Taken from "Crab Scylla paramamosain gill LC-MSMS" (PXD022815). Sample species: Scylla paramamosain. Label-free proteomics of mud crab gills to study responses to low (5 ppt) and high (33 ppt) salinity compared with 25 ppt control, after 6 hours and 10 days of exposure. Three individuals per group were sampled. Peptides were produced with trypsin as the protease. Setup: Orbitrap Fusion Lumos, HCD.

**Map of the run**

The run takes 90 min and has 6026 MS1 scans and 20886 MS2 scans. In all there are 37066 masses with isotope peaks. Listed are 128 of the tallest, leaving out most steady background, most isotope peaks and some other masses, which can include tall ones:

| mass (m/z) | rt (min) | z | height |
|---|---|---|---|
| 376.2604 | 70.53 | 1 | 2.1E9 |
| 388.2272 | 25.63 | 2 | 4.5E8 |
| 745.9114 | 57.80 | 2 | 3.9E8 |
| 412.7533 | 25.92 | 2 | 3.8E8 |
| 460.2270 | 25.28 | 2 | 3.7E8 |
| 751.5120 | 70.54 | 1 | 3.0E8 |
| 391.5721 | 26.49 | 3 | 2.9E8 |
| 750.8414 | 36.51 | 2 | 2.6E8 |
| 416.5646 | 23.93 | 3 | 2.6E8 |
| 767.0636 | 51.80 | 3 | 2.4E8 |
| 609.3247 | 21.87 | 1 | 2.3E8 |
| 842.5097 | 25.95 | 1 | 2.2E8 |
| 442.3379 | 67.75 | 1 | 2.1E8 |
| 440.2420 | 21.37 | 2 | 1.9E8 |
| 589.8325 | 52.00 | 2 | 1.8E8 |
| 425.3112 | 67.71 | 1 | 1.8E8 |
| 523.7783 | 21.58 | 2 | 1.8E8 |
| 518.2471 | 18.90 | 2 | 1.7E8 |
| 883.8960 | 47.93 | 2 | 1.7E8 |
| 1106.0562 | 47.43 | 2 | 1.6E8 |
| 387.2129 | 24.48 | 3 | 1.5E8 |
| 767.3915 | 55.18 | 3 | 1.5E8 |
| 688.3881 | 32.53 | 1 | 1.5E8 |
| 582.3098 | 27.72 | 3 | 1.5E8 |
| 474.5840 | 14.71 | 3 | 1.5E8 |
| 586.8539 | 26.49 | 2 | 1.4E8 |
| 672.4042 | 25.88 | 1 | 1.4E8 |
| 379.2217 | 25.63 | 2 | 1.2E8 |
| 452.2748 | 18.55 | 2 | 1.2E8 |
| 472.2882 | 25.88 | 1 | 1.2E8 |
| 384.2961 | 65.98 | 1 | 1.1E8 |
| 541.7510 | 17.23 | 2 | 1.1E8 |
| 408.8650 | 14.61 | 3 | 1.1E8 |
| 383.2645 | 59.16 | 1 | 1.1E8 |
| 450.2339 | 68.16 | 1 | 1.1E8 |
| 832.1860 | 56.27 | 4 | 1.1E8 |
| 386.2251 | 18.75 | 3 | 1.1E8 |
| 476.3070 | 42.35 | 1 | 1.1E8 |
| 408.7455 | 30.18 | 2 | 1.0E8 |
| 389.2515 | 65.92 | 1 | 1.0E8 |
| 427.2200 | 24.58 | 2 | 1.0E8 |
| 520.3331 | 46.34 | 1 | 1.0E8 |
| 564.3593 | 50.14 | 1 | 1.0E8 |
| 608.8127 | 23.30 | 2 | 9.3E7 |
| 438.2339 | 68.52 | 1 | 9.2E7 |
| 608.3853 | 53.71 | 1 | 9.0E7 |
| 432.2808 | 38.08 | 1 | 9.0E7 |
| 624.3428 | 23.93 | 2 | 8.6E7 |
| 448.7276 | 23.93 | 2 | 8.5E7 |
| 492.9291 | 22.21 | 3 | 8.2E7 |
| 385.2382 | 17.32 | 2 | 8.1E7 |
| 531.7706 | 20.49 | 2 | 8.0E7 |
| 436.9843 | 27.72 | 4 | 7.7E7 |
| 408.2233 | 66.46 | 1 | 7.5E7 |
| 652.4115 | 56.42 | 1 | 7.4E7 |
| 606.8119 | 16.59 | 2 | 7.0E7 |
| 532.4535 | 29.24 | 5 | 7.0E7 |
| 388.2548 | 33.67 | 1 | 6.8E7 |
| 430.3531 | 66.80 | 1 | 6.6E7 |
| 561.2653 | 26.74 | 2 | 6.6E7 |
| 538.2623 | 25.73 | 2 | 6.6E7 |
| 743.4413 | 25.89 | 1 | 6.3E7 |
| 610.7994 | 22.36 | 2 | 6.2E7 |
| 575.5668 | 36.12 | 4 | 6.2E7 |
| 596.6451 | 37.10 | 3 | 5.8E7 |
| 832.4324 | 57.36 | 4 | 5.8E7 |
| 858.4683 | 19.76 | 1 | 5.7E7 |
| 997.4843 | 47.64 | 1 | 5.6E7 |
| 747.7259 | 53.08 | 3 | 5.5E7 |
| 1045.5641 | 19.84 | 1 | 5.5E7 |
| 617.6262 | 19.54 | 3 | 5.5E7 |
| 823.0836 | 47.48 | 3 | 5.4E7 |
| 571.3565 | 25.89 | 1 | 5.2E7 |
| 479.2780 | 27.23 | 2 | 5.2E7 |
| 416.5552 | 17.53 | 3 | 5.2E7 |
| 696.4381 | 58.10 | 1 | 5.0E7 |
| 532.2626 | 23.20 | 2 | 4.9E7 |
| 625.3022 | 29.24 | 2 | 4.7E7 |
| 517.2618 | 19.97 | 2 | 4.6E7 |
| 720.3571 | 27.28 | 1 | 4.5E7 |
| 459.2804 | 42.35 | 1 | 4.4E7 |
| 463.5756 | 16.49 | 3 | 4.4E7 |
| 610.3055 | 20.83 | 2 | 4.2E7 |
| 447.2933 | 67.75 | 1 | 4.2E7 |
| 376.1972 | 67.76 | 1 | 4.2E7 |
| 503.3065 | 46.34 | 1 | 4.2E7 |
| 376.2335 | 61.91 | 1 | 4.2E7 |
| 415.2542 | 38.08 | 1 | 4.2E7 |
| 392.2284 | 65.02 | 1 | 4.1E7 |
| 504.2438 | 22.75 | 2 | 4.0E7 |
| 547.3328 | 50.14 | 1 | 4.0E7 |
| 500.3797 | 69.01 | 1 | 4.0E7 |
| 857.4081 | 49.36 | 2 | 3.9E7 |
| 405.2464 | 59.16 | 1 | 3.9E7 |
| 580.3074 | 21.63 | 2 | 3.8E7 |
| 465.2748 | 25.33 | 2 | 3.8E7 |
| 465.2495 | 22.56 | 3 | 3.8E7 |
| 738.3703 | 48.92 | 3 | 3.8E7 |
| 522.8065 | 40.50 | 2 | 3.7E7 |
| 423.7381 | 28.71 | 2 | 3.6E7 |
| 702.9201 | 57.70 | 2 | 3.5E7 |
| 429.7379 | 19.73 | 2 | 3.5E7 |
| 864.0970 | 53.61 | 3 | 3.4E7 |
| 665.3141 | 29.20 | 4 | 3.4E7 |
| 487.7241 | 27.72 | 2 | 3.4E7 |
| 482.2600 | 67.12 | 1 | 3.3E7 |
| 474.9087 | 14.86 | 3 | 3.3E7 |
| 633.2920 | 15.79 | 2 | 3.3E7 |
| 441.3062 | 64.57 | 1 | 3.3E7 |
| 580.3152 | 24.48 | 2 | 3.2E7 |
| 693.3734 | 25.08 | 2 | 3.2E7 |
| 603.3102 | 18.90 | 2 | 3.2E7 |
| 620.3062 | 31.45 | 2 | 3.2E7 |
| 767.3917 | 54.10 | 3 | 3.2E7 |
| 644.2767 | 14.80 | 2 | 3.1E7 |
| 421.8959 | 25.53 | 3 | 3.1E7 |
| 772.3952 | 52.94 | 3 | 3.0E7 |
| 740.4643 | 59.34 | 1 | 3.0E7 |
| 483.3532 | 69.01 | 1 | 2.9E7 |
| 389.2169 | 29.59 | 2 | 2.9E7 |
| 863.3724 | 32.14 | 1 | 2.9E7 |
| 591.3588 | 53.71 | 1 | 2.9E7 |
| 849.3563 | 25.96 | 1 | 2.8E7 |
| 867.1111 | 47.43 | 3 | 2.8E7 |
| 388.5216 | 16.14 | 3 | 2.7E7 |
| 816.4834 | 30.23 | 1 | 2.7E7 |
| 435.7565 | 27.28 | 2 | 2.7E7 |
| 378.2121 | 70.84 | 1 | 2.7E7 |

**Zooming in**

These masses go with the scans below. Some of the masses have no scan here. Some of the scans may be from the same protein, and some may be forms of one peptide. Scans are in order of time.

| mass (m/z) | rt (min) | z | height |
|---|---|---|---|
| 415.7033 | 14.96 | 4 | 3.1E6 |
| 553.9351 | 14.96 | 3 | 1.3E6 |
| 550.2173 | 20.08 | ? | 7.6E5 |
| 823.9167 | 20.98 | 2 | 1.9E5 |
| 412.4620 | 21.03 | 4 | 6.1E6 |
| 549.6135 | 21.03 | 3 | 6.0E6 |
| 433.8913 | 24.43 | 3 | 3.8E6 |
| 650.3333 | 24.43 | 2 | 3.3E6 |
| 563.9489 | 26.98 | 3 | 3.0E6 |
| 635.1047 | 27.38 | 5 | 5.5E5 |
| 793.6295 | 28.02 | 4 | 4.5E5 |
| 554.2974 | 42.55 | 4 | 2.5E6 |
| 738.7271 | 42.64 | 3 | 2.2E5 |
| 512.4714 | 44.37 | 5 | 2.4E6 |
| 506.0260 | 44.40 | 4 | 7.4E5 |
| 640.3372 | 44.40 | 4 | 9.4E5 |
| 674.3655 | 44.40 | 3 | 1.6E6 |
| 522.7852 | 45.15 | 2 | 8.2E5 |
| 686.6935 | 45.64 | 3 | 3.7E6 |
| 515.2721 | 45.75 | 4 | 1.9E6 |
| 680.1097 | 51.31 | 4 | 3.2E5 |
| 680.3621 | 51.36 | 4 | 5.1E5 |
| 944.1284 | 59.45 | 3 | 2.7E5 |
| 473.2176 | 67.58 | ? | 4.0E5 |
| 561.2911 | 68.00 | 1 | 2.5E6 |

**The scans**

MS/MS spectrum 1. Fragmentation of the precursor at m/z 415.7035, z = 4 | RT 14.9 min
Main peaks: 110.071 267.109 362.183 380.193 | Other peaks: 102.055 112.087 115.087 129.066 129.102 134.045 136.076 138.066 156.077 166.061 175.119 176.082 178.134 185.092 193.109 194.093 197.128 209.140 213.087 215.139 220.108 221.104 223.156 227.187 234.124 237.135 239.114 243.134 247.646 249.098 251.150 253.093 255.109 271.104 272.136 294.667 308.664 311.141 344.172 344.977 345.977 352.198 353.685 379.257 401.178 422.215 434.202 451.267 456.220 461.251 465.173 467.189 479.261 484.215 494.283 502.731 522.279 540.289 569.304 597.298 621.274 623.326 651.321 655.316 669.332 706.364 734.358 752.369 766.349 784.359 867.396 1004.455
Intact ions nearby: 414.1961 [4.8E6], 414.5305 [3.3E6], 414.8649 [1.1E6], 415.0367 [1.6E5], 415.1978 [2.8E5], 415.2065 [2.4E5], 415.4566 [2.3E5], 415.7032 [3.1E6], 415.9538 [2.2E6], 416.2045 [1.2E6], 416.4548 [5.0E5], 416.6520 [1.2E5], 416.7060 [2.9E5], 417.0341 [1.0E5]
Sequence: IHEIVHM[Oxidation]EDRIHD - high, 95%
From: Cryptocyanin (O3P69_003805, A0AAW0UDB6)
Assignments: 134.045 (y1); 271.104 (y2); 540.289 (y4); 655.316 (y5); 784.359 (y6); 251.150 (b2); 380.193 (b3); 253.093 (y2-H2O); 522.279 (y4-H2O); 766.349 (y6-H2O); 867.396 (y7-CH4SO); 1004.455 (y8-CH4SO); 362.183 (b3-H2O); 223.156 (a2); 352.198 (a3); 209.140 (int(VH-CO)); 215.139 (int(EI-CO)); 237.135 (int(VH)); 239.114 (int(HE-CO)); 243.134 (int(EI)); 249.098 (int(HE-H2O)); 267.109 (int(HE)); 272.136 (int(DR)); 401.178 (int(EDR)); 479.261 (int(HEIV)); 102.055 (imm E); 110.071 (imm H); 112.087 (imm R-NH3)

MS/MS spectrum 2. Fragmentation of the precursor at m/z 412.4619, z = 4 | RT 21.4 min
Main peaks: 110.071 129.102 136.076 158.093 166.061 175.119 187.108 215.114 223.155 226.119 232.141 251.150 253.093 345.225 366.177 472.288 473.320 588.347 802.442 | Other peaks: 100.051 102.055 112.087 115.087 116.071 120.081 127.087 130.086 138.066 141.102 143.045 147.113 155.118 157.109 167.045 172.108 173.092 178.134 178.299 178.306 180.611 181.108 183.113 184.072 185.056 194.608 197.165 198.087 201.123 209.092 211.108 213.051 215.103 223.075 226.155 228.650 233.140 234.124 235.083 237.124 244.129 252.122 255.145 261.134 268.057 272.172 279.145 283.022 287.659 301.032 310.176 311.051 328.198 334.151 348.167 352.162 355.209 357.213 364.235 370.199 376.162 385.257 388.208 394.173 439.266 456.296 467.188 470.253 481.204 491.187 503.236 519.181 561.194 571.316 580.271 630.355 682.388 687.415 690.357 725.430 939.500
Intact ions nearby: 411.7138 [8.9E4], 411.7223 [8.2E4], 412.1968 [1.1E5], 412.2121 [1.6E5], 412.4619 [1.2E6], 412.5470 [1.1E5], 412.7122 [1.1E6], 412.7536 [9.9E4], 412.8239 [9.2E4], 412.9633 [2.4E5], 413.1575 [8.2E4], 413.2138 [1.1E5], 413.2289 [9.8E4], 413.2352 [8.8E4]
Sequence: NDDIHLHDVDKIGR - very high, 99%
From: Cryptocyanin (O3P69_003805, A0AAW0UDB6)
Assignments: 175.119 (y1); 232.141 (y2); 345.225 (y3); 473.320 (y4); 588.347 (y5); 687.415 (y6); 802.442 (y7); 939.500 (y8); 470.253 (y8++); 157.109 (y1-H2O); 158.093 (y1-NH3); 215.114 (y2-NH3); 328.198 (y3-NH3); 456.296 (y4-NH3); 228.650 (y4-NH3++); 571.316 (y5-NH3); 213.051 (b2-NH3); 187.108 (int(DV-CO)); 215.103 (int(DV)); 223.155 (int(IH-CO)); 244.129 (int(DK)); 251.150 (int(IH)); 253.093 (int(HD)); 352.162 (int(HDV)); 357.213 (int(DKI)); 364.235 (int(IHL)); 366.177 (int(DIH)); 388.208 (int(HLH)); 467.188 (int(HDVD)); 481.204 (int(DDIH)); 503.236 (int(HLHD)); 110.071 (imm H); 112.087 (imm R-NH3)

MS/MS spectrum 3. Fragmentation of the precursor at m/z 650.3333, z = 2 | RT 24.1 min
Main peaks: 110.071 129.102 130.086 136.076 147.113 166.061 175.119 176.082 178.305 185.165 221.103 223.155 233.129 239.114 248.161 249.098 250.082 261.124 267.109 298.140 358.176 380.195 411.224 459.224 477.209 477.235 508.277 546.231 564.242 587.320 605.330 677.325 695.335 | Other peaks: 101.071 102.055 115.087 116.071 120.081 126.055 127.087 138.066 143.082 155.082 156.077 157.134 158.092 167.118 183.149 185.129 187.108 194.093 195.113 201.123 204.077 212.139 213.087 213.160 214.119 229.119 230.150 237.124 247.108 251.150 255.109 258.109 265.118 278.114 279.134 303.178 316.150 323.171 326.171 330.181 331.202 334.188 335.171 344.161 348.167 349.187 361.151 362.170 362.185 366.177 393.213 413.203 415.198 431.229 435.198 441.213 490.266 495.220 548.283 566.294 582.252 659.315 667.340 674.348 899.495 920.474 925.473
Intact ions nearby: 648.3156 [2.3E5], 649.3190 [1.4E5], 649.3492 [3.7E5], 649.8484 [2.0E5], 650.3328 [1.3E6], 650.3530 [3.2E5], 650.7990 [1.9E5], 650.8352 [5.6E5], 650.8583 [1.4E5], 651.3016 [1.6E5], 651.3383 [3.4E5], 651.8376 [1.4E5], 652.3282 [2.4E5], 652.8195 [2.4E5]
Sequence: EHIDSLPPYTK - very high, 99%
From: Cryptocyanin (O3P69_003805, A0AAW0UDB6)
Assignments: 147.113 (y1); 248.161 (y2); 411.224 (y3); 508.277 (y4); 605.330 (y5); 920.474 (y8); 267.109 (b2); 380.195 (b3); 495.220 (b4); 582.252 (b5); 695.335 (b6); 129.102 (y1-H2O); 130.086 (y1-NH3); 230.150 (y2-H2O); 393.213 (y3-H2O); 490.266 (y4-H2O); 587.320 (y5-H2O); 249.098 (b2-H2O); 362.185 (b3-H2O); 477.209 (b4-H2O); 564.242 (b5-H2O); 677.325 (b6-H2O); 102.055 (a1); 239.114 (a2); 667.340 (a6); 167.118 (int(PP-CO)); 195.113 (int(PP)); 201.123 (int(SL)); 223.155 (int(HI-CO)); 229.119 (int(ID)); 233.129 (int(PY-CO)); 237.124 (int(YT-CO)); 247.108 (int(YT-H2O)); 251.150 (int(HI)); 261.124 (int(PY)); 265.118 (int(YT)); 298.140 (int(IDS-H2O)); 316.150 (int(IDS)); 344.161 (int(PYT-H2O)); 358.176 (int(PPY)); 362.170 (int(PYT)); 366.177 (int(HID)); 413.203 (int(DSLP)); 459.224 (int(PPYT)); 110.071 (imm H); 136.076 (imm Y)

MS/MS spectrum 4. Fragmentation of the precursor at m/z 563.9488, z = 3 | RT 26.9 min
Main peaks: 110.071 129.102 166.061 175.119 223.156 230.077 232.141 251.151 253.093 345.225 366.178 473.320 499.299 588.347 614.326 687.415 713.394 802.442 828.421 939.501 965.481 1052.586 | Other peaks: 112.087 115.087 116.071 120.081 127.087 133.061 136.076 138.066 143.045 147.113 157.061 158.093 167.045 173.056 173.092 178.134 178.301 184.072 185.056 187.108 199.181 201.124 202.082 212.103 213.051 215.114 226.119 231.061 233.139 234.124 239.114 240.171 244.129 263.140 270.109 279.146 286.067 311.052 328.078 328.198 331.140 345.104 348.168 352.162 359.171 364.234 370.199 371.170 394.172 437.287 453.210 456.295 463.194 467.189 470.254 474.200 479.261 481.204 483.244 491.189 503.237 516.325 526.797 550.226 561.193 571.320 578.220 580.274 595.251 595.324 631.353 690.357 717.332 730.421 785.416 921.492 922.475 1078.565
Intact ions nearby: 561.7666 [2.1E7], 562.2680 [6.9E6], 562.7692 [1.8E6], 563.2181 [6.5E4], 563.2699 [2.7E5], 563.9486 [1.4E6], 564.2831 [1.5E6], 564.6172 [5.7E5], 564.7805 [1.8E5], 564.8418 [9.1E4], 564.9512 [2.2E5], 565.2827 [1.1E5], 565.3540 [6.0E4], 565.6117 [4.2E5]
Sequence: no reliable match

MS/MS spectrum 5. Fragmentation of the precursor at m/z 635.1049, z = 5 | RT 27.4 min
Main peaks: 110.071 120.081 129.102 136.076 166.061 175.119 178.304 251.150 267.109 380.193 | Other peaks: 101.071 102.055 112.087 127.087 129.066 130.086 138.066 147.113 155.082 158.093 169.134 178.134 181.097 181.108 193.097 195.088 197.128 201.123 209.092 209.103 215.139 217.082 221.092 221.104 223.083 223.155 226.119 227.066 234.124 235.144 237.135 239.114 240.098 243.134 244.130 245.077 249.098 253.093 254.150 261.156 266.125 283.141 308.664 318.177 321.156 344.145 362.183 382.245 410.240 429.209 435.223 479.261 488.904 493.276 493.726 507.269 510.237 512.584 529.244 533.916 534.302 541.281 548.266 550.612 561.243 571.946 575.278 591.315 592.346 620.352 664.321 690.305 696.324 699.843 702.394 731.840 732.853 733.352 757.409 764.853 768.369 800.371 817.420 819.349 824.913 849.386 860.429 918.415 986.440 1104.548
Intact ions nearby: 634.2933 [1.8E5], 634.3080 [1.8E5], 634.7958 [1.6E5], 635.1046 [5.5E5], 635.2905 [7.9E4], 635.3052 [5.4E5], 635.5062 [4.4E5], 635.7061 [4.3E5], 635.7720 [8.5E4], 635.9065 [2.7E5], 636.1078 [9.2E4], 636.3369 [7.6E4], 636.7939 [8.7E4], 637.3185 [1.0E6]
Sequence: IHEIVHM[Oxidation]EDRIHDAIAHGYVEDEQGNK - high, 90%
From: Cryptocyanin (O3P69_003805, A0AAW0UDB6)
Assignments: 147.113 (y1); 261.156 (y2); 318.177 (y3); 575.278 (y5); 690.305 (y6); 819.349 (y7); 918.415 (y8); 251.150 (b2); 380.193 (b3); 493.276 (b4); 592.346 (b5); 129.102 (y1-H2O); 130.086 (y1-NH3); 244.130 (y2-NH3); 429.209 (y4-NH3); 561.243 (y10-NH3++); 362.183 (b3-H2O); 223.155 (a2); 266.125 (int(AHG)); 344.145 (int(VED)); 479.261 (int(HEIV)); 101.071 (imm Q); 102.055 (imm E); 110.071 (imm H); 112.087 (imm R-NH3); 136.076 (imm Y)

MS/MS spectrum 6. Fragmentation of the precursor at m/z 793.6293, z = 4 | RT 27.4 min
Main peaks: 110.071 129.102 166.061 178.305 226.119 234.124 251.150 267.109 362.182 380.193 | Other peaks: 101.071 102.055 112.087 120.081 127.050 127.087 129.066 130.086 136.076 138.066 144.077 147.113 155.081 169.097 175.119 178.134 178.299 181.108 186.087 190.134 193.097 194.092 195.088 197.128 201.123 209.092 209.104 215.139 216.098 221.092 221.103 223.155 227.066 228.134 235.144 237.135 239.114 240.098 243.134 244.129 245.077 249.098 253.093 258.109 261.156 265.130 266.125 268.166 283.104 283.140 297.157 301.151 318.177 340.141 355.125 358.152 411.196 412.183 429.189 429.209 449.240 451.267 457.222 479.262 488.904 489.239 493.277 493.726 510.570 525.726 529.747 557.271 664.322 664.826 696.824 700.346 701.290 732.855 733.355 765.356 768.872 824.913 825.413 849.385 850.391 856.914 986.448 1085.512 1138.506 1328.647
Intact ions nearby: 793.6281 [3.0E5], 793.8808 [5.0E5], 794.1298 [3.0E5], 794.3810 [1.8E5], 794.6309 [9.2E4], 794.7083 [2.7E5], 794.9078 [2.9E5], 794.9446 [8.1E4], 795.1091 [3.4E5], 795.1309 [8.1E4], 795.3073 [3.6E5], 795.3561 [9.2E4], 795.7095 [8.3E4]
Same neutral mass as scan 5, at another charge and at about the same time. The peaks in common include scan 5's b2, b3, b4, y1, y2 and y3.
Sequence: IHEIVHM[Oxidation]EDRIHDAIAHGYVEDEQGNK - high, 90%
From: Cryptocyanin (O3P69_003805, A0AAW0UDB6)
Assignments: 147.113 (y1); 261.156 (y2); 318.177 (y3); 1138.506 (y10); 765.356 (y26++++); 251.150 (b2); 380.193 (b3); 493.277 (b4); 856.914 (b14++); 129.102 (y1-H2O); 130.086 (y1-NH3); 244.129 (y2-NH3); 301.151 (y3-NH3); 429.209 (y4-NH3); 557.271 (y5-H2O); 362.182 (b3-H2O); 223.155 (a2); 266.125 (int(AHG)); 358.152 (int(HGY)); 429.189 (int(AHGY)); 457.222 (int(HGYV)); 479.262 (int(HEIV)); 101.071 (imm Q); 102.055 (imm E); 110.071 (imm H); 112.087 (imm R-NH3); 136.076 (imm Y)

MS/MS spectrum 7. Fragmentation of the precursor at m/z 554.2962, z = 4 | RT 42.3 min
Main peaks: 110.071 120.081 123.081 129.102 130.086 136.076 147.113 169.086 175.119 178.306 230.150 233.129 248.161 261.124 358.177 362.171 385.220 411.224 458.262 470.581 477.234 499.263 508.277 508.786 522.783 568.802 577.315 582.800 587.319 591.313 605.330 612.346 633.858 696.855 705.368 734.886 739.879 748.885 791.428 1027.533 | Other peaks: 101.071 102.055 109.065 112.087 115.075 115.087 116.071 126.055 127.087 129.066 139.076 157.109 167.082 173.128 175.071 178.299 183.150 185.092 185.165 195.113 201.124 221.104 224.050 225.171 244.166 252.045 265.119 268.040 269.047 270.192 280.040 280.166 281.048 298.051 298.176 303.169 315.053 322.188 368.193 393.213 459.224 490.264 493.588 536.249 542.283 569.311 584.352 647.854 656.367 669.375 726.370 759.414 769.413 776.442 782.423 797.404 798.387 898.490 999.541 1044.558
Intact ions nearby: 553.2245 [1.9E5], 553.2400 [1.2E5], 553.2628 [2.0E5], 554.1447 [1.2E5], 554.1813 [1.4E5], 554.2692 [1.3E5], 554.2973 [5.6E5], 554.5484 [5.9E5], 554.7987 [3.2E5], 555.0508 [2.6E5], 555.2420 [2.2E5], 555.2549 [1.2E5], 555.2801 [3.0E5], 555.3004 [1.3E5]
Compared with scan 3, this peptide measures about 914.50 Da heavier. The peaks in common include that scan's y1, y2, y3, y4 and y5.
Sequence: RIDNIFREHIDSLPPYTK - very high, 99%
From: Cryptocyanin (O3P69_003805, A0AAW0UDB6)
Assignments: 147.113 (y1); 248.161 (y2); 411.224 (y3); 508.277 (y4); 605.330 (y5); 303.169 (y5++); 270.192 (b2); 385.220 (b3); 499.263 (b4); 612.346 (b5); 759.414 (b6); 458.262 (b7++); 1044.558 (b8); 522.783 (b8++); 591.313 (b9++); 647.854 (b10++); 705.368 (b11++); 470.581 (b11+++); 748.885 (b12++); 129.102 (y1-H2O); 130.086 (y1-NH3); 230.150 (y2-H2O); 116.071 (y2-NH3++); 393.213 (y3-H2O); 490.264 (y4-H2O); 587.319 (y5-H2O); 127.087 (b2-NH3++); 368.193 (b3-NH3); 898.490 (b7-NH3); 1027.533 (b8-NH3); 582.800 (b9-NH3++); 696.855 (b11-NH3++); 739.879 (b12-H2O++); 584.352 (a5); 173.128 (int(SL-CO)); 195.113 (int(PP)); 201.124 (int(SL)); 233.129 (int(PY-CO)); 261.124 (int(PY)); 265.119 (int(YT)); 280.166 (int(SLP-H2O)); 298.176 (int(SLP)); 358.177 (int(PPY)); 362.171 (int(PYT)); 459.224 (int(PPYT)); 102.055 (imm E); 110.071 (imm H); 112.087 (imm R-NH3); 120.081 (imm F); 136.076 (imm Y)

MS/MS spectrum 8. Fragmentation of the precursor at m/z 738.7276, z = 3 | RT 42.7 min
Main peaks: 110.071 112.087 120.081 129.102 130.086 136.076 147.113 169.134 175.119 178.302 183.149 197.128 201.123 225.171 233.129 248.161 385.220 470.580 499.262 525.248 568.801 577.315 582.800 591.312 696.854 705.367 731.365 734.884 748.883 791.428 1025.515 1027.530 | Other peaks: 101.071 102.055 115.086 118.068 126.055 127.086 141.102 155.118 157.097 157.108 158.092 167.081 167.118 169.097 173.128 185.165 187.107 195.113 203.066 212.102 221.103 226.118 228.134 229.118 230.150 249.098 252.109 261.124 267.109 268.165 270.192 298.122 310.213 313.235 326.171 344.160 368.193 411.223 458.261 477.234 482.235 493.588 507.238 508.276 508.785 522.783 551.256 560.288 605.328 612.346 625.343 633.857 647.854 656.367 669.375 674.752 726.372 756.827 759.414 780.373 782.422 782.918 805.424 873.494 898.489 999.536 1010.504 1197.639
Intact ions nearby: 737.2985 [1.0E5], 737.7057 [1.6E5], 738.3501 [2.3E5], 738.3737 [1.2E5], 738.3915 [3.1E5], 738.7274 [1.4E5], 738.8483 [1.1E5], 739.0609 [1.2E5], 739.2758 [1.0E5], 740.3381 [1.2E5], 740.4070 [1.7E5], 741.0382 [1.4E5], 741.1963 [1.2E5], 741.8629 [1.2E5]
Same neutral mass as scan 7, in a different charge state and at about the same time. Shared peaks include scan 7's b10++, b11++, b12++, y1, y2, y3, y4 and y5.
Sequence: RIDNIFREHIDSLPPYTK - very high, 99%
From: Cryptocyanin (O3P69_003805, A0AAW0UDB6)
Assignments: 147.113 (y1); 248.161 (y2); 411.223 (y3); 508.276 (y4); 605.328 (y5); 270.192 (b2); 385.220 (b3); 499.262 (b4); 612.346 (b5); 759.414 (b6); 458.261 (b7++); 522.783 (b8++); 591.312 (b9++); 647.854 (b10++); 705.367 (b11++); 748.883 (b12++); 805.424 (b13++); 129.102 (y1-H2O); 130.086 (y1-NH3); 230.150 (y2-H2O); 127.086 (b2-NH3++); 368.193 (b3-NH3); 482.235 (b4-NH3); 898.489 (b7-NH3); 1027.530 (b8-NH3); 582.800 (b9-NH3++); 696.854 (b11-NH3++); 167.118 (int(PP-CO)); 173.128 (int(SL-CO)); 195.113 (int(PP)); 201.123 (int(SL)); 203.066 (int(DS)); 228.134 (int(NI)); 229.118 (int(ID)); 233.129 (int(PY-CO)); 249.098 (int(EH-H2O)); 261.124 (int(PY)); 267.109 (int(EH)); 102.055 (imm E); 110.071 (imm H); 112.087 (imm R-NH3); 120.081 (imm F); 136.076 (imm Y)

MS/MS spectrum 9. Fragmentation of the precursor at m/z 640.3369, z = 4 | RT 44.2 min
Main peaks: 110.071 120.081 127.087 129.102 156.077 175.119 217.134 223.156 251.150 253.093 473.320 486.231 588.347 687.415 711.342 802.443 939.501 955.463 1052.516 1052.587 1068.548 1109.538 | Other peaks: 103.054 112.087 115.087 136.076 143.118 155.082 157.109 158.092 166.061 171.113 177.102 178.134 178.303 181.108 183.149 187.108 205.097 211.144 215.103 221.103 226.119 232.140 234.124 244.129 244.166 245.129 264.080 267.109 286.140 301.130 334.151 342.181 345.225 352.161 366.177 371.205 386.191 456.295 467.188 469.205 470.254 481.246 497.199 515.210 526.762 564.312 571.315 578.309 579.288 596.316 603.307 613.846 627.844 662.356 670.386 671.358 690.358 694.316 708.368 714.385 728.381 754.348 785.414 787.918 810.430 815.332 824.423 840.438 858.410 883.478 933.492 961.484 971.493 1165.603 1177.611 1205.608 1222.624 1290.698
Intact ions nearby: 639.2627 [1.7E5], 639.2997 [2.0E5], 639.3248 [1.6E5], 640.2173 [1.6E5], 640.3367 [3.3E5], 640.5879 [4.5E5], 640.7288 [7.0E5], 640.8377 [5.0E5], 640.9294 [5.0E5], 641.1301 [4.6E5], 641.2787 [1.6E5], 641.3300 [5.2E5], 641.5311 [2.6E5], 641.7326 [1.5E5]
Relative to scan 2, the neutral mass is about 911.50 Da heavier. Shared peaks include scan 2's y2, y3, y4, y5, y6, y7, y8 and y8++.
Sequence: FGPPFPIRNDDIHLHDVDKIGR - high, 90%
From: Cryptocyanin (O3P69_003805, A0AAW0UDB6)
Assignments: 175.119 (y1); 232.140 (y2); 345.225 (y3); 473.320 (y4); 588.347 (y5); 687.415 (y6); 802.443 (y7); 939.501 (y8); 470.254 (y8++); 1052.587 (y9); 785.414 (y20+++); 205.097 (b2); 157.109 (y1-H2O); 158.092 (y1-NH3); 456.295 (y4-NH3); 571.315 (y5-NH3); 670.386 (y6-NH3); 177.102 (a2); 127.087 (int(GP-CO)); 143.118 (int(IG-CO)); 155.082 (int(GP)); 171.113 (int(IG)); 183.149 (int(PI-CO)); 187.108 (int(DV-CO)); 211.144 (int(PI)); 215.103 (int(DV)); 217.134 (int(PF-CO)); 223.156 (int(IH-CO)); 244.129 (int(DK)); 245.129 (int(PF)); 251.150 (int(IH)); 253.093 (int(HD)); 342.181 (int(PPF)); 352.161 (int(HDV)); 366.177 (int(DIH)); 467.188 (int(HDVD)); 596.316 (int(PIRND)); 711.342 (int(PIRNDD)); 110.071 (imm H); 112.087 (imm R-NH3); 120.081 (imm F)

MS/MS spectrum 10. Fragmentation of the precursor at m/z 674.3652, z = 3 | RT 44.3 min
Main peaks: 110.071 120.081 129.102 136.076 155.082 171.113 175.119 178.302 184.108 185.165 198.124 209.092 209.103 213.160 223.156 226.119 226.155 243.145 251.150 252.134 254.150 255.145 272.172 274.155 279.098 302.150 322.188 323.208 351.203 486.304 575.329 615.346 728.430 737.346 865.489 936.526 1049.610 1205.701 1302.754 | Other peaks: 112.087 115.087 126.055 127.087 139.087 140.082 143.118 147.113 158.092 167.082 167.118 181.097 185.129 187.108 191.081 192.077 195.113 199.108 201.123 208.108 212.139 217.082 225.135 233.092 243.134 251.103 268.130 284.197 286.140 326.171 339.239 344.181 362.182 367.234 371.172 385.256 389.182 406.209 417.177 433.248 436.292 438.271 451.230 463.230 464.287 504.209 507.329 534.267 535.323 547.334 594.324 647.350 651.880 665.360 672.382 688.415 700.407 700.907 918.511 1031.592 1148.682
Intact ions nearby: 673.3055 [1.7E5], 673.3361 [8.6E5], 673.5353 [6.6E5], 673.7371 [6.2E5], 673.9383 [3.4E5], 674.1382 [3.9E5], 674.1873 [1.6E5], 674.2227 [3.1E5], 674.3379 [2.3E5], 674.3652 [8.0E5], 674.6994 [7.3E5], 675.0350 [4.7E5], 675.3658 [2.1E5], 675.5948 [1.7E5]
Sequence: NKYDTPPGVLAHLETLPR - very high, 99%
From: Cryptocyanin (O3P69_003805, A0AAW0UDB6)
Assignments: 175.119 (y1); 272.172 (y2); 385.256 (y3); 486.304 (y4); 615.346 (y5); 728.430 (y6); 865.489 (y7); 433.248 (y7++); 936.526 (y8); 1049.610 (y9); 1148.682 (y10); 1205.701 (y11); 1302.754 (y12); 651.880 (y12++); 700.407 (y13++); 243.145 (b2); 406.209 (b3); 158.092 (y1-NH3); 255.145 (y2-NH3); 918.511 (y8-H2O); 1031.592 (y9-H2O); 225.135 (b2-H2O); 226.119 (b2-NH3); 389.182 (b3-NH3); 504.209 (b4-NH3); 127.087 (int(PG-CO)); 155.082 (int(PG)); 167.118 (int(PP-CO)); 171.113 (int(TP-CO)); 181.097 (int(TP-H2O)); 185.129 (int(LA)); 185.165 (int(VL-CO)); 195.113 (int(PP)); 199.108 (int(TP)); 209.103 (int(AH)); 213.160 (int(VL)); 217.082 (int(DT)); 223.156 (int(HL-CO)); 243.134 (int(LE)); 251.103 (int(YD-CO)); 251.150 (int(HL)); 252.134 (int(PPG)); 254.150 (int(PGV)); 279.098 (int(YD)); 284.197 (int(VLA)); 322.188 (int(LAH)); 326.171 (int(LET-H2O)); 344.181 (int(LET)); 351.203 (int(PPGV)); 367.234 (int(PGVL)); 438.271 (int(PGVLA)); 451.230 (int(AHLE)); 464.287 (int(PPGVL)); 535.323 (int(PPGVLA)); 575.329 (int(PGVLAH)); 110.071 (imm H); 112.087 (imm R-NH3); 136.076 (imm Y); 700.907 (y13++ M+1)

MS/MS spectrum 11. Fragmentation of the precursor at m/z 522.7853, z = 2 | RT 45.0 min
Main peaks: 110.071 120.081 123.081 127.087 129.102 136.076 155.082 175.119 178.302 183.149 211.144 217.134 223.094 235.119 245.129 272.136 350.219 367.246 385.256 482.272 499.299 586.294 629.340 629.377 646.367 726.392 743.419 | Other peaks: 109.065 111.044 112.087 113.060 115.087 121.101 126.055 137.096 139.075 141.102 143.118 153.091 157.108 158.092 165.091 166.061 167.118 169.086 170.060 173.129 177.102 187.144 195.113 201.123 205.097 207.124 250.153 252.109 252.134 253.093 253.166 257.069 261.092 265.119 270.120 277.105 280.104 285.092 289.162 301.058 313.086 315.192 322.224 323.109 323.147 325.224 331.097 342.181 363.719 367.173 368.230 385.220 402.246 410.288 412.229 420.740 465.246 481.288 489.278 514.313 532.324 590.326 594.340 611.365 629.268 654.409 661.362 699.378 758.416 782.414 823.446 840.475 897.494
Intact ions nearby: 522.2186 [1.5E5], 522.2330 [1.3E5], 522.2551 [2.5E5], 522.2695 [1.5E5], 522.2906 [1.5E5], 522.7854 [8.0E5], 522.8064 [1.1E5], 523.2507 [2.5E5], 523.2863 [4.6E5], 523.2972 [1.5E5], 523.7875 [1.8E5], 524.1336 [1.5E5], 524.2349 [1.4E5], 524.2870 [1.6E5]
Sequence: FGPPFPIRN - very high, 99%
From: Cryptocyanin (O3P69_003805, A0AAW0UDB6)
Assignments: 289.162 (y2); 402.246 (y3); 499.299 (y4); 250.153 (y4++); 646.367 (y5); 743.419 (y6); 840.475 (y7); 420.740 (y7++); 897.494 (y8); 205.097 (b2); 272.136 (y2-NH3); 385.220 (y3-NH3); 481.288 (y4-H2O); 482.272 (y4-NH3); 629.340 (y5-NH3); 726.392 (y6-NH3); 823.446 (y7-NH3); 412.229 (y7-NH3++); 177.102 (a2); 127.087 (int(GP-CO)); 155.082 (int(GP)); 167.118 (int(PP-CO)); 183.149 (int(PI-CO)); 195.113 (int(PP)); 211.144 (int(PI)); 217.134 (int(PF-CO)); 245.129 (int(PF)); 252.134 (int(GPP)); 342.181 (int(PPF)); 367.246 (int(PIR)); 514.313 (int(FPIR)); 611.365 (int(PFPIR)); 112.087 (imm R-NH3); 120.081 (imm F)

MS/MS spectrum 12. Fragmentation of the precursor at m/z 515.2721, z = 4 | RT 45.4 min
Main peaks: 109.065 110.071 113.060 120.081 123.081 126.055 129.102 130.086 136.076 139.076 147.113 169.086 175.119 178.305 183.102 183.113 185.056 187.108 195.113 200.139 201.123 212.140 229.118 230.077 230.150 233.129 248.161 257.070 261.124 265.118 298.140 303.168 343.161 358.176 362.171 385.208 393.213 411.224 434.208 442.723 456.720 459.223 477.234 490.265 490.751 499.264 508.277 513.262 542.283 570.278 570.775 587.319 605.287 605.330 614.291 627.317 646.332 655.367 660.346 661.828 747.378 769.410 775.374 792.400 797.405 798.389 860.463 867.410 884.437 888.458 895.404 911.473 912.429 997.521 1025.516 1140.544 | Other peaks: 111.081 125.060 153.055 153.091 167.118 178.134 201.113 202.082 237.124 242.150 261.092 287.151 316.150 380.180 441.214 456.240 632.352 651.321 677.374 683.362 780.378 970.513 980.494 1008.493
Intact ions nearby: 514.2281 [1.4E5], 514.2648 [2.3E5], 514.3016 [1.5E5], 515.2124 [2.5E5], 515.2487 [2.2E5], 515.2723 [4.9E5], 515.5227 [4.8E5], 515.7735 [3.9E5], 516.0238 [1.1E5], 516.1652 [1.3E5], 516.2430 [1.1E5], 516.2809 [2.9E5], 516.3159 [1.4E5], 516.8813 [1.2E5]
Relative to scan 7, the neutral mass is about 156.10 Da lighter. Shared peaks include scan 7's y1, y2, y3, y4, y5 and y5++. Shifted by that mass, divided by the ion's charge: that scan's b3 to 229.118 (b2 here), b4 to 343.161 (b3 here), b5 to 456.240 (b4 here), b8 to 888.458 (b7 here), b9++ to 513.262 (b8++ here).
Sequence: IDNIFREHIDSLPPYTK - very high, 99%
From: Cryptocyanin (O3P69_003805, A0AAW0UDB6)
Assignments: 147.113 (y1); 248.161 (y2); 411.224 (y3); 508.277 (y4); 605.330 (y5); 303.168 (y5++); 229.118 (b2); 343.161 (b3); 456.240 (b4); 888.458 (b7); 1025.516 (b8); 513.262 (b8++); 627.317 (b10++); 129.102 (y1-H2O); 130.086 (y1-NH3); 230.150 (y2-H2O); 393.213 (y3-H2O); 490.265 (y4-H2O); 587.319 (y5-H2O); 1008.493 (b8-NH3); 661.828 (b11-H2O++); 201.123 (a2); 860.463 (a7); 997.521 (a8); 298.140 (int(IDS-H2O)); 316.150 (int(IDS)); 358.176 (int(PPY)); 362.171 (int(PYT)); 459.223 (int(PPYT)); 570.278 (int(FREH)); 110.071 (imm H); 120.081 (imm F); 136.076 (imm Y)

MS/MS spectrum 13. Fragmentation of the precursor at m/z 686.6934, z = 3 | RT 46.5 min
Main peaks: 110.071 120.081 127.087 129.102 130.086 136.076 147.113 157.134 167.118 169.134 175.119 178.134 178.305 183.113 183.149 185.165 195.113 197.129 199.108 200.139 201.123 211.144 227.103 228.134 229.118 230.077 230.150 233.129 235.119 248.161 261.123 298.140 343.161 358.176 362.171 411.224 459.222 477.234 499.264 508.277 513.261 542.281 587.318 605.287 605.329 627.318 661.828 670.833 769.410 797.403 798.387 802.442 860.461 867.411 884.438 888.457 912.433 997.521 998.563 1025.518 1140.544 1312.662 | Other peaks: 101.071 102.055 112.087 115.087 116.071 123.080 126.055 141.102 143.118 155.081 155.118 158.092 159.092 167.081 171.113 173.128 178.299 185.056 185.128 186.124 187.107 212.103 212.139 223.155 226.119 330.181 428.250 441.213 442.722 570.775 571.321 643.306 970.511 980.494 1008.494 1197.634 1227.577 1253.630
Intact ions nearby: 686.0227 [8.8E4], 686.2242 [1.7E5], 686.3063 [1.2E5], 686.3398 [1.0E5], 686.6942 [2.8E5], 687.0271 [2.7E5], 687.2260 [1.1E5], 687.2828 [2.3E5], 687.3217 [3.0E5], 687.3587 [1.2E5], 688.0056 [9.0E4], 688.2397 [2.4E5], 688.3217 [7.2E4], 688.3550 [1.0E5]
Same neutral mass as scan 12, at another charge. Recurring here: that scan's b8, b8++, b10++, y1, y2, y3, y4 and y5.
Sequence: IDNIFREHIDSLPPYTK - very high, 98%
From: Cryptocyanin (O3P69_003805, A0AAW0UDB6)
Assignments: 147.113 (y1); 248.161 (y2); 411.224 (y3); 508.277 (y4); 605.329 (y5); 229.118 (b2); 343.161 (b3); 888.457 (b7); 1025.518 (b8); 513.261 (b8++); 1253.630 (b10); 627.318 (b10++); 670.833 (b11++); 129.102 (y1-H2O); 130.086 (y1-NH3); 230.150 (y2-H2O); 116.071 (y2-NH3++); 587.318 (y5-H2O); 1008.494 (b8-NH3); 661.828 (b11-H2O++); 201.123 (a2); 860.461 (a7); 997.521 (a8); 358.176 (int(PPY)); 362.171 (int(PYT)); 459.222 (int(PPYT)); 102.055 (imm E); 110.071 (imm H); 112.087 (imm R-NH3); 120.081 (imm F); 136.076 (imm Y)

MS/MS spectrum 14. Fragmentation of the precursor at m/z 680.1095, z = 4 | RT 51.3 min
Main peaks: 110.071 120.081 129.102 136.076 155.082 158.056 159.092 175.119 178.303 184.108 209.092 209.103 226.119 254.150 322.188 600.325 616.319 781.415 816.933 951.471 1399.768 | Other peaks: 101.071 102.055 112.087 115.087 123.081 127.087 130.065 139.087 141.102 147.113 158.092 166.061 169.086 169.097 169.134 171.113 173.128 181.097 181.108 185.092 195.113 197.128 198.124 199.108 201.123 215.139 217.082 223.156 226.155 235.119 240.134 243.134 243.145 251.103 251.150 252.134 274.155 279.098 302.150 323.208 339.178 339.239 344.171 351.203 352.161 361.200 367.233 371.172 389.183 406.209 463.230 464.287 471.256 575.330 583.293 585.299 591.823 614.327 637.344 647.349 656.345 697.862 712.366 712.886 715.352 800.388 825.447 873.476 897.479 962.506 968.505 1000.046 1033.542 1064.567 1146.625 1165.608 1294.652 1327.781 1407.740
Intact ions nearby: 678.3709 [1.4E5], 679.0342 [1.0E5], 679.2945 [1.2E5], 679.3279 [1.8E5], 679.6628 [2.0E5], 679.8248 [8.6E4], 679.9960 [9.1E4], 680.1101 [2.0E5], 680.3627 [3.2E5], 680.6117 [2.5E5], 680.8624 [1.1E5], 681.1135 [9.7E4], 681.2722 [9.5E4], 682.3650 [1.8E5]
Compared with scan 10, this peptide measures about 696.34 Da heavier. The peaks in common include scan 10's b2, b3 and y1. Shifted by that mass, divided by the ion's charge: that scan's y2 to 968.505 (y8 here), y7++ to 781.415 (y13++ here), y12++ to 1000.046 (y18++ here).
Sequence: NKYDTPPGVLAHLETLPRDPAAWR - very high, 98%
From: Cryptocyanin (O3P69_003805, A0AAW0UDB6)
Assignments: 175.119 (y1); 361.200 (y2); 600.325 (y5); 715.352 (y6); 968.505 (y8); 591.823 (y10++); 656.345 (y11++); 712.886 (y12++); 781.415 (y13++); 816.933 (y14++); 873.476 (y15++); 1000.046 (y18++); 243.145 (b2); 406.209 (b3); 158.092 (y1-NH3); 344.171 (y2-NH3); 583.293 (y5-NH3); 951.471 (y8-NH3); 1064.567 (y9-NH3); 1165.608 (y10-NH3); 1294.652 (y11-NH3); 1407.740 (y12-NH3); 226.119 (b2-NH3); 389.183 (b3-NH3); 127.087 (int(PG-CO)); 141.102 (int(PA-CO)); 155.082 (int(PG)); 169.097 (int(PA)); 171.113 (int(TP-CO)); 181.097 (int(TP-H2O)); 181.108 (int(AH-CO)); 195.113 (int(PP)); 197.128 (int(TL-H2O)); 199.108 (int(TP)); 209.103 (int(AH)); 215.139 (int(TL)); 217.082 (int(DT)); 223.156 (int(HL-CO)); 240.134 (int(PAA)); 243.134 (int(LE)); 251.103 (int(YD-CO)); 251.150 (int(HL)); 252.134 (int(PPG)); 254.150 (int(PGV)); 279.098 (int(YD)); 322.188 (int(LAH)); 351.203 (int(PPGV)); 367.233 (int(PGVL)); 464.287 (int(PPGVL)); 575.330 (int(PGVLAH)); 102.055 (imm E); 110.071 (imm H); 112.087 (imm R-NH3); 136.076 (imm Y); 159.092 (imm W)

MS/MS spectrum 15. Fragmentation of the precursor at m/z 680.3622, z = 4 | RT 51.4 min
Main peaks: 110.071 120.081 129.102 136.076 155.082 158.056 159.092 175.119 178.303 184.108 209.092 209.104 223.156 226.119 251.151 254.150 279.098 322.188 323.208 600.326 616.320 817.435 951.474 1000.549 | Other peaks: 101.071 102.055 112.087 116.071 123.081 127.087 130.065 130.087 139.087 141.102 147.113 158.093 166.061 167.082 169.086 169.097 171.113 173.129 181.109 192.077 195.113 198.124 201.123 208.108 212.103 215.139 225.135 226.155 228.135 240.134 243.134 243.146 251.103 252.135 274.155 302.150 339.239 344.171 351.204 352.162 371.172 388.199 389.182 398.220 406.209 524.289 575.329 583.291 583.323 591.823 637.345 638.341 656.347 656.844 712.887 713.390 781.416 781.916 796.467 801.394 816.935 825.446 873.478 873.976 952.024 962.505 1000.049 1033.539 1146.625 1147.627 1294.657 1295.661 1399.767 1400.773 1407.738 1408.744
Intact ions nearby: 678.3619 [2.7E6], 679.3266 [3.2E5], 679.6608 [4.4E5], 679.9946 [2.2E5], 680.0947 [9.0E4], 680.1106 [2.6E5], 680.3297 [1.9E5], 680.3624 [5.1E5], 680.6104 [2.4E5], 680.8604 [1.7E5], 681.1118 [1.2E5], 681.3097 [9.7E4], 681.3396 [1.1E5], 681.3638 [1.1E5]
Sequence: NKYDTPPGVLAHLETLPRDPAAWR selected as M+1 - very high, 99%
From: Cryptocyanin (O3P69_003805, A0AAW0UDB6)
Assignments: 175.119 (y1); 600.326 (y5); 591.823 (y10++); 656.347 (y11++); 712.887 (y12++); 781.416 (y13++); 816.935 (y14++); 873.478 (y15++); 1000.049 (y18++); 243.146 (b2); 406.209 (b3); 158.093 (y1-NH3); 344.171 (y2-NH3); 208.108 (y3-NH3++); 951.474 (y8-NH3); 1294.657 (y11-NH3); 1407.738 (y12-NH3); 225.135 (b2-H2O); 226.119 (b2-NH3); 388.199 (b3-H2O); 389.182 (b3-NH3); 240.134 (int(PAA)); 252.135 (int(PPG)); 254.150 (int(PGV)); 322.188 (int(LAH)); 351.204 (int(PPGV)); 575.329 (int(PGVLAH)); 102.055 (imm E); 110.071 (imm H); 112.087 (imm R-NH3); 136.076 (imm Y); 159.092 (imm W); 656.844 (y11++ M+1); 713.390 (y12++ M+1); 781.916 (y13++ M+1); 817.435 (y14++ M+1); 873.976 (y15++ M+1); 1000.549 (y18++ M+1); 1295.661 (y11-NH3 M+1); 1408.744 (y12-NH3 M+1)

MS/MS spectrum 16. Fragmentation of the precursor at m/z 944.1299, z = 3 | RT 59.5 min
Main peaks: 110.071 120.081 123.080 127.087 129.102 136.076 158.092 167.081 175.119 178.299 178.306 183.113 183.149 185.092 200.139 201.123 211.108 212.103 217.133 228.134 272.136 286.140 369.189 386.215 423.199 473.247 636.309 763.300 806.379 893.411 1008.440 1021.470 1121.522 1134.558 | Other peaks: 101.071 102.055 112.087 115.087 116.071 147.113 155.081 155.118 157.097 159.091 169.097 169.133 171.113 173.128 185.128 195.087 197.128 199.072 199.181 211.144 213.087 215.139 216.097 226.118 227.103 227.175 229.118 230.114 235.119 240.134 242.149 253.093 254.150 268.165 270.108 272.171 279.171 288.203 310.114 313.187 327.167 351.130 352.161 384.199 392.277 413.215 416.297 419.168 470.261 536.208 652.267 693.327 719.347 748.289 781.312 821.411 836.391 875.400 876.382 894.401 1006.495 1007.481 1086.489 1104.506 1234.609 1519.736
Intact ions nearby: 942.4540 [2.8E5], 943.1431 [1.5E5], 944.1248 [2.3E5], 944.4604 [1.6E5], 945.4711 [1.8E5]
Sequence: INIENDHGIDILGDIIQSSM[Oxidation]YSPNR - very high, 99%
From: Cryptocyanin (O3P69_003805, A0AAW0UDB6)
Assignments: 175.119 (y1); 386.215 (y3); 473.247 (y4); 636.309 (y5); 228.134 (b2); 470.261 (b4); 836.391 (b7); 893.411 (b8); 1006.495 (b9); 1121.522 (b10); 1234.609 (b11); 1519.736 (b14); 158.092 (y1-NH3); 272.136 (y2-NH3); 369.189 (y3-NH3); 719.347 (y6-CH4SO); 806.379 (y7-CH4SO); 1021.470 (y9-CH4SO); 1134.558 (y10-CH4SO); 211.108 (b2-NH3); 875.400 (b8-H2O); 876.382 (b8-NH3); 200.139 (a2); 286.140 (int(GID)); 310.114 (int(DHG)); 423.199 (int(DHGI)); 101.071 (imm Q); 102.055 (imm E); 110.071 (imm H); 112.087 (imm R-NH3); 136.076 (imm Y)

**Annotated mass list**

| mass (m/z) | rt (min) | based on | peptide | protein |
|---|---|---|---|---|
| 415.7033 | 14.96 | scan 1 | IHEIVHM[Oxidation]EDRIHD | Cryptocyanin (A0AAW0UDB6) |
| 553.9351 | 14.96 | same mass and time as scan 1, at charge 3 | IHEIVHM[Oxidation]EDRIHD | Cryptocyanin (A0AAW0UDB6) |
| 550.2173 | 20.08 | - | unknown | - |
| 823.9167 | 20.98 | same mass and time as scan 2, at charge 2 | NDDIHLHDVDKIGR | Cryptocyanin (A0AAW0UDB6) |
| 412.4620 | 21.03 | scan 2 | NDDIHLHDVDKIGR | Cryptocyanin (A0AAW0UDB6) |
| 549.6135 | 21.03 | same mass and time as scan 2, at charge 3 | NDDIHLHDVDKIGR | Cryptocyanin (A0AAW0UDB6) |
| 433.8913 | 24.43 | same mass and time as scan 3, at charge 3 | EHIDSLPPYTK | Cryptocyanin (A0AAW0UDB6) |
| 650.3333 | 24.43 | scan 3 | EHIDSLPPYTK | Cryptocyanin (A0AAW0UDB6) |
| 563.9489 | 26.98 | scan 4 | unknown | - |
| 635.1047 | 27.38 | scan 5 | IHEIVHM[Oxidation]EDRIHDAIAHGYVEDEQGNK | Cryptocyanin (A0AAW0UDB6) |
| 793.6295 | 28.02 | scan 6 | IHEIVHM[Oxidation]EDRIHDAIAHGYVEDEQGNK | Cryptocyanin (A0AAW0UDB6) |
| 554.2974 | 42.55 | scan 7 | RIDNIFREHIDSLPPYTK | Cryptocyanin (A0AAW0UDB6) |
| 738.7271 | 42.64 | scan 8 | RIDNIFREHIDSLPPYTK | Cryptocyanin (A0AAW0UDB6) |
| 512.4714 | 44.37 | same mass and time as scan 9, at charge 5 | FGPPFPIRNDDIHLHDVDKIGR | Cryptocyanin (A0AAW0UDB6) |
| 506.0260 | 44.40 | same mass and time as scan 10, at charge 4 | NKYDTPPGVLAHLETLPR | Cryptocyanin (A0AAW0UDB6) |
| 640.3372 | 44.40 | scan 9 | FGPPFPIRNDDIHLHDVDKIGR | Cryptocyanin (A0AAW0UDB6) |
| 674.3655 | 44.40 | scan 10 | NKYDTPPGVLAHLETLPR | Cryptocyanin (A0AAW0UDB6) |
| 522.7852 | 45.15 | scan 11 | FGPPFPIRN | Cryptocyanin (A0AAW0UDB6) |
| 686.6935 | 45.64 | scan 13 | IDNIFREHIDSLPPYTK | Cryptocyanin (A0AAW0UDB6) |
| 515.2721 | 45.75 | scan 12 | IDNIFREHIDSLPPYTK | Cryptocyanin (A0AAW0UDB6) |
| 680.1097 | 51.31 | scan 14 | NKYDTPPGVLAHLETLPRDPAAWR | Cryptocyanin (A0AAW0UDB6) |
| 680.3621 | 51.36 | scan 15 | NKYDTPPGVLAHLETLPRDPAAWR selected as M+1 | Cryptocyanin (A0AAW0UDB6) |
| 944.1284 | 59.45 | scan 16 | INIENDHGIDILGDIIQSSM[Oxidation]YSPNR | Cryptocyanin (A0AAW0UDB6) |
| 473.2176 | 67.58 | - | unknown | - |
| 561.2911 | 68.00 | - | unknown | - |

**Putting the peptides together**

- Scans 1, 2, 3, 5, 6, 7, 8, 9, 10, 11, 12, 13, 14, 15 and 16: 11 peptides of Cryptocyanin (O3P69_003805, A0AAW0UDB6). These scans cover residues 289-362, 384-407 and 411-428 of its 678 residues.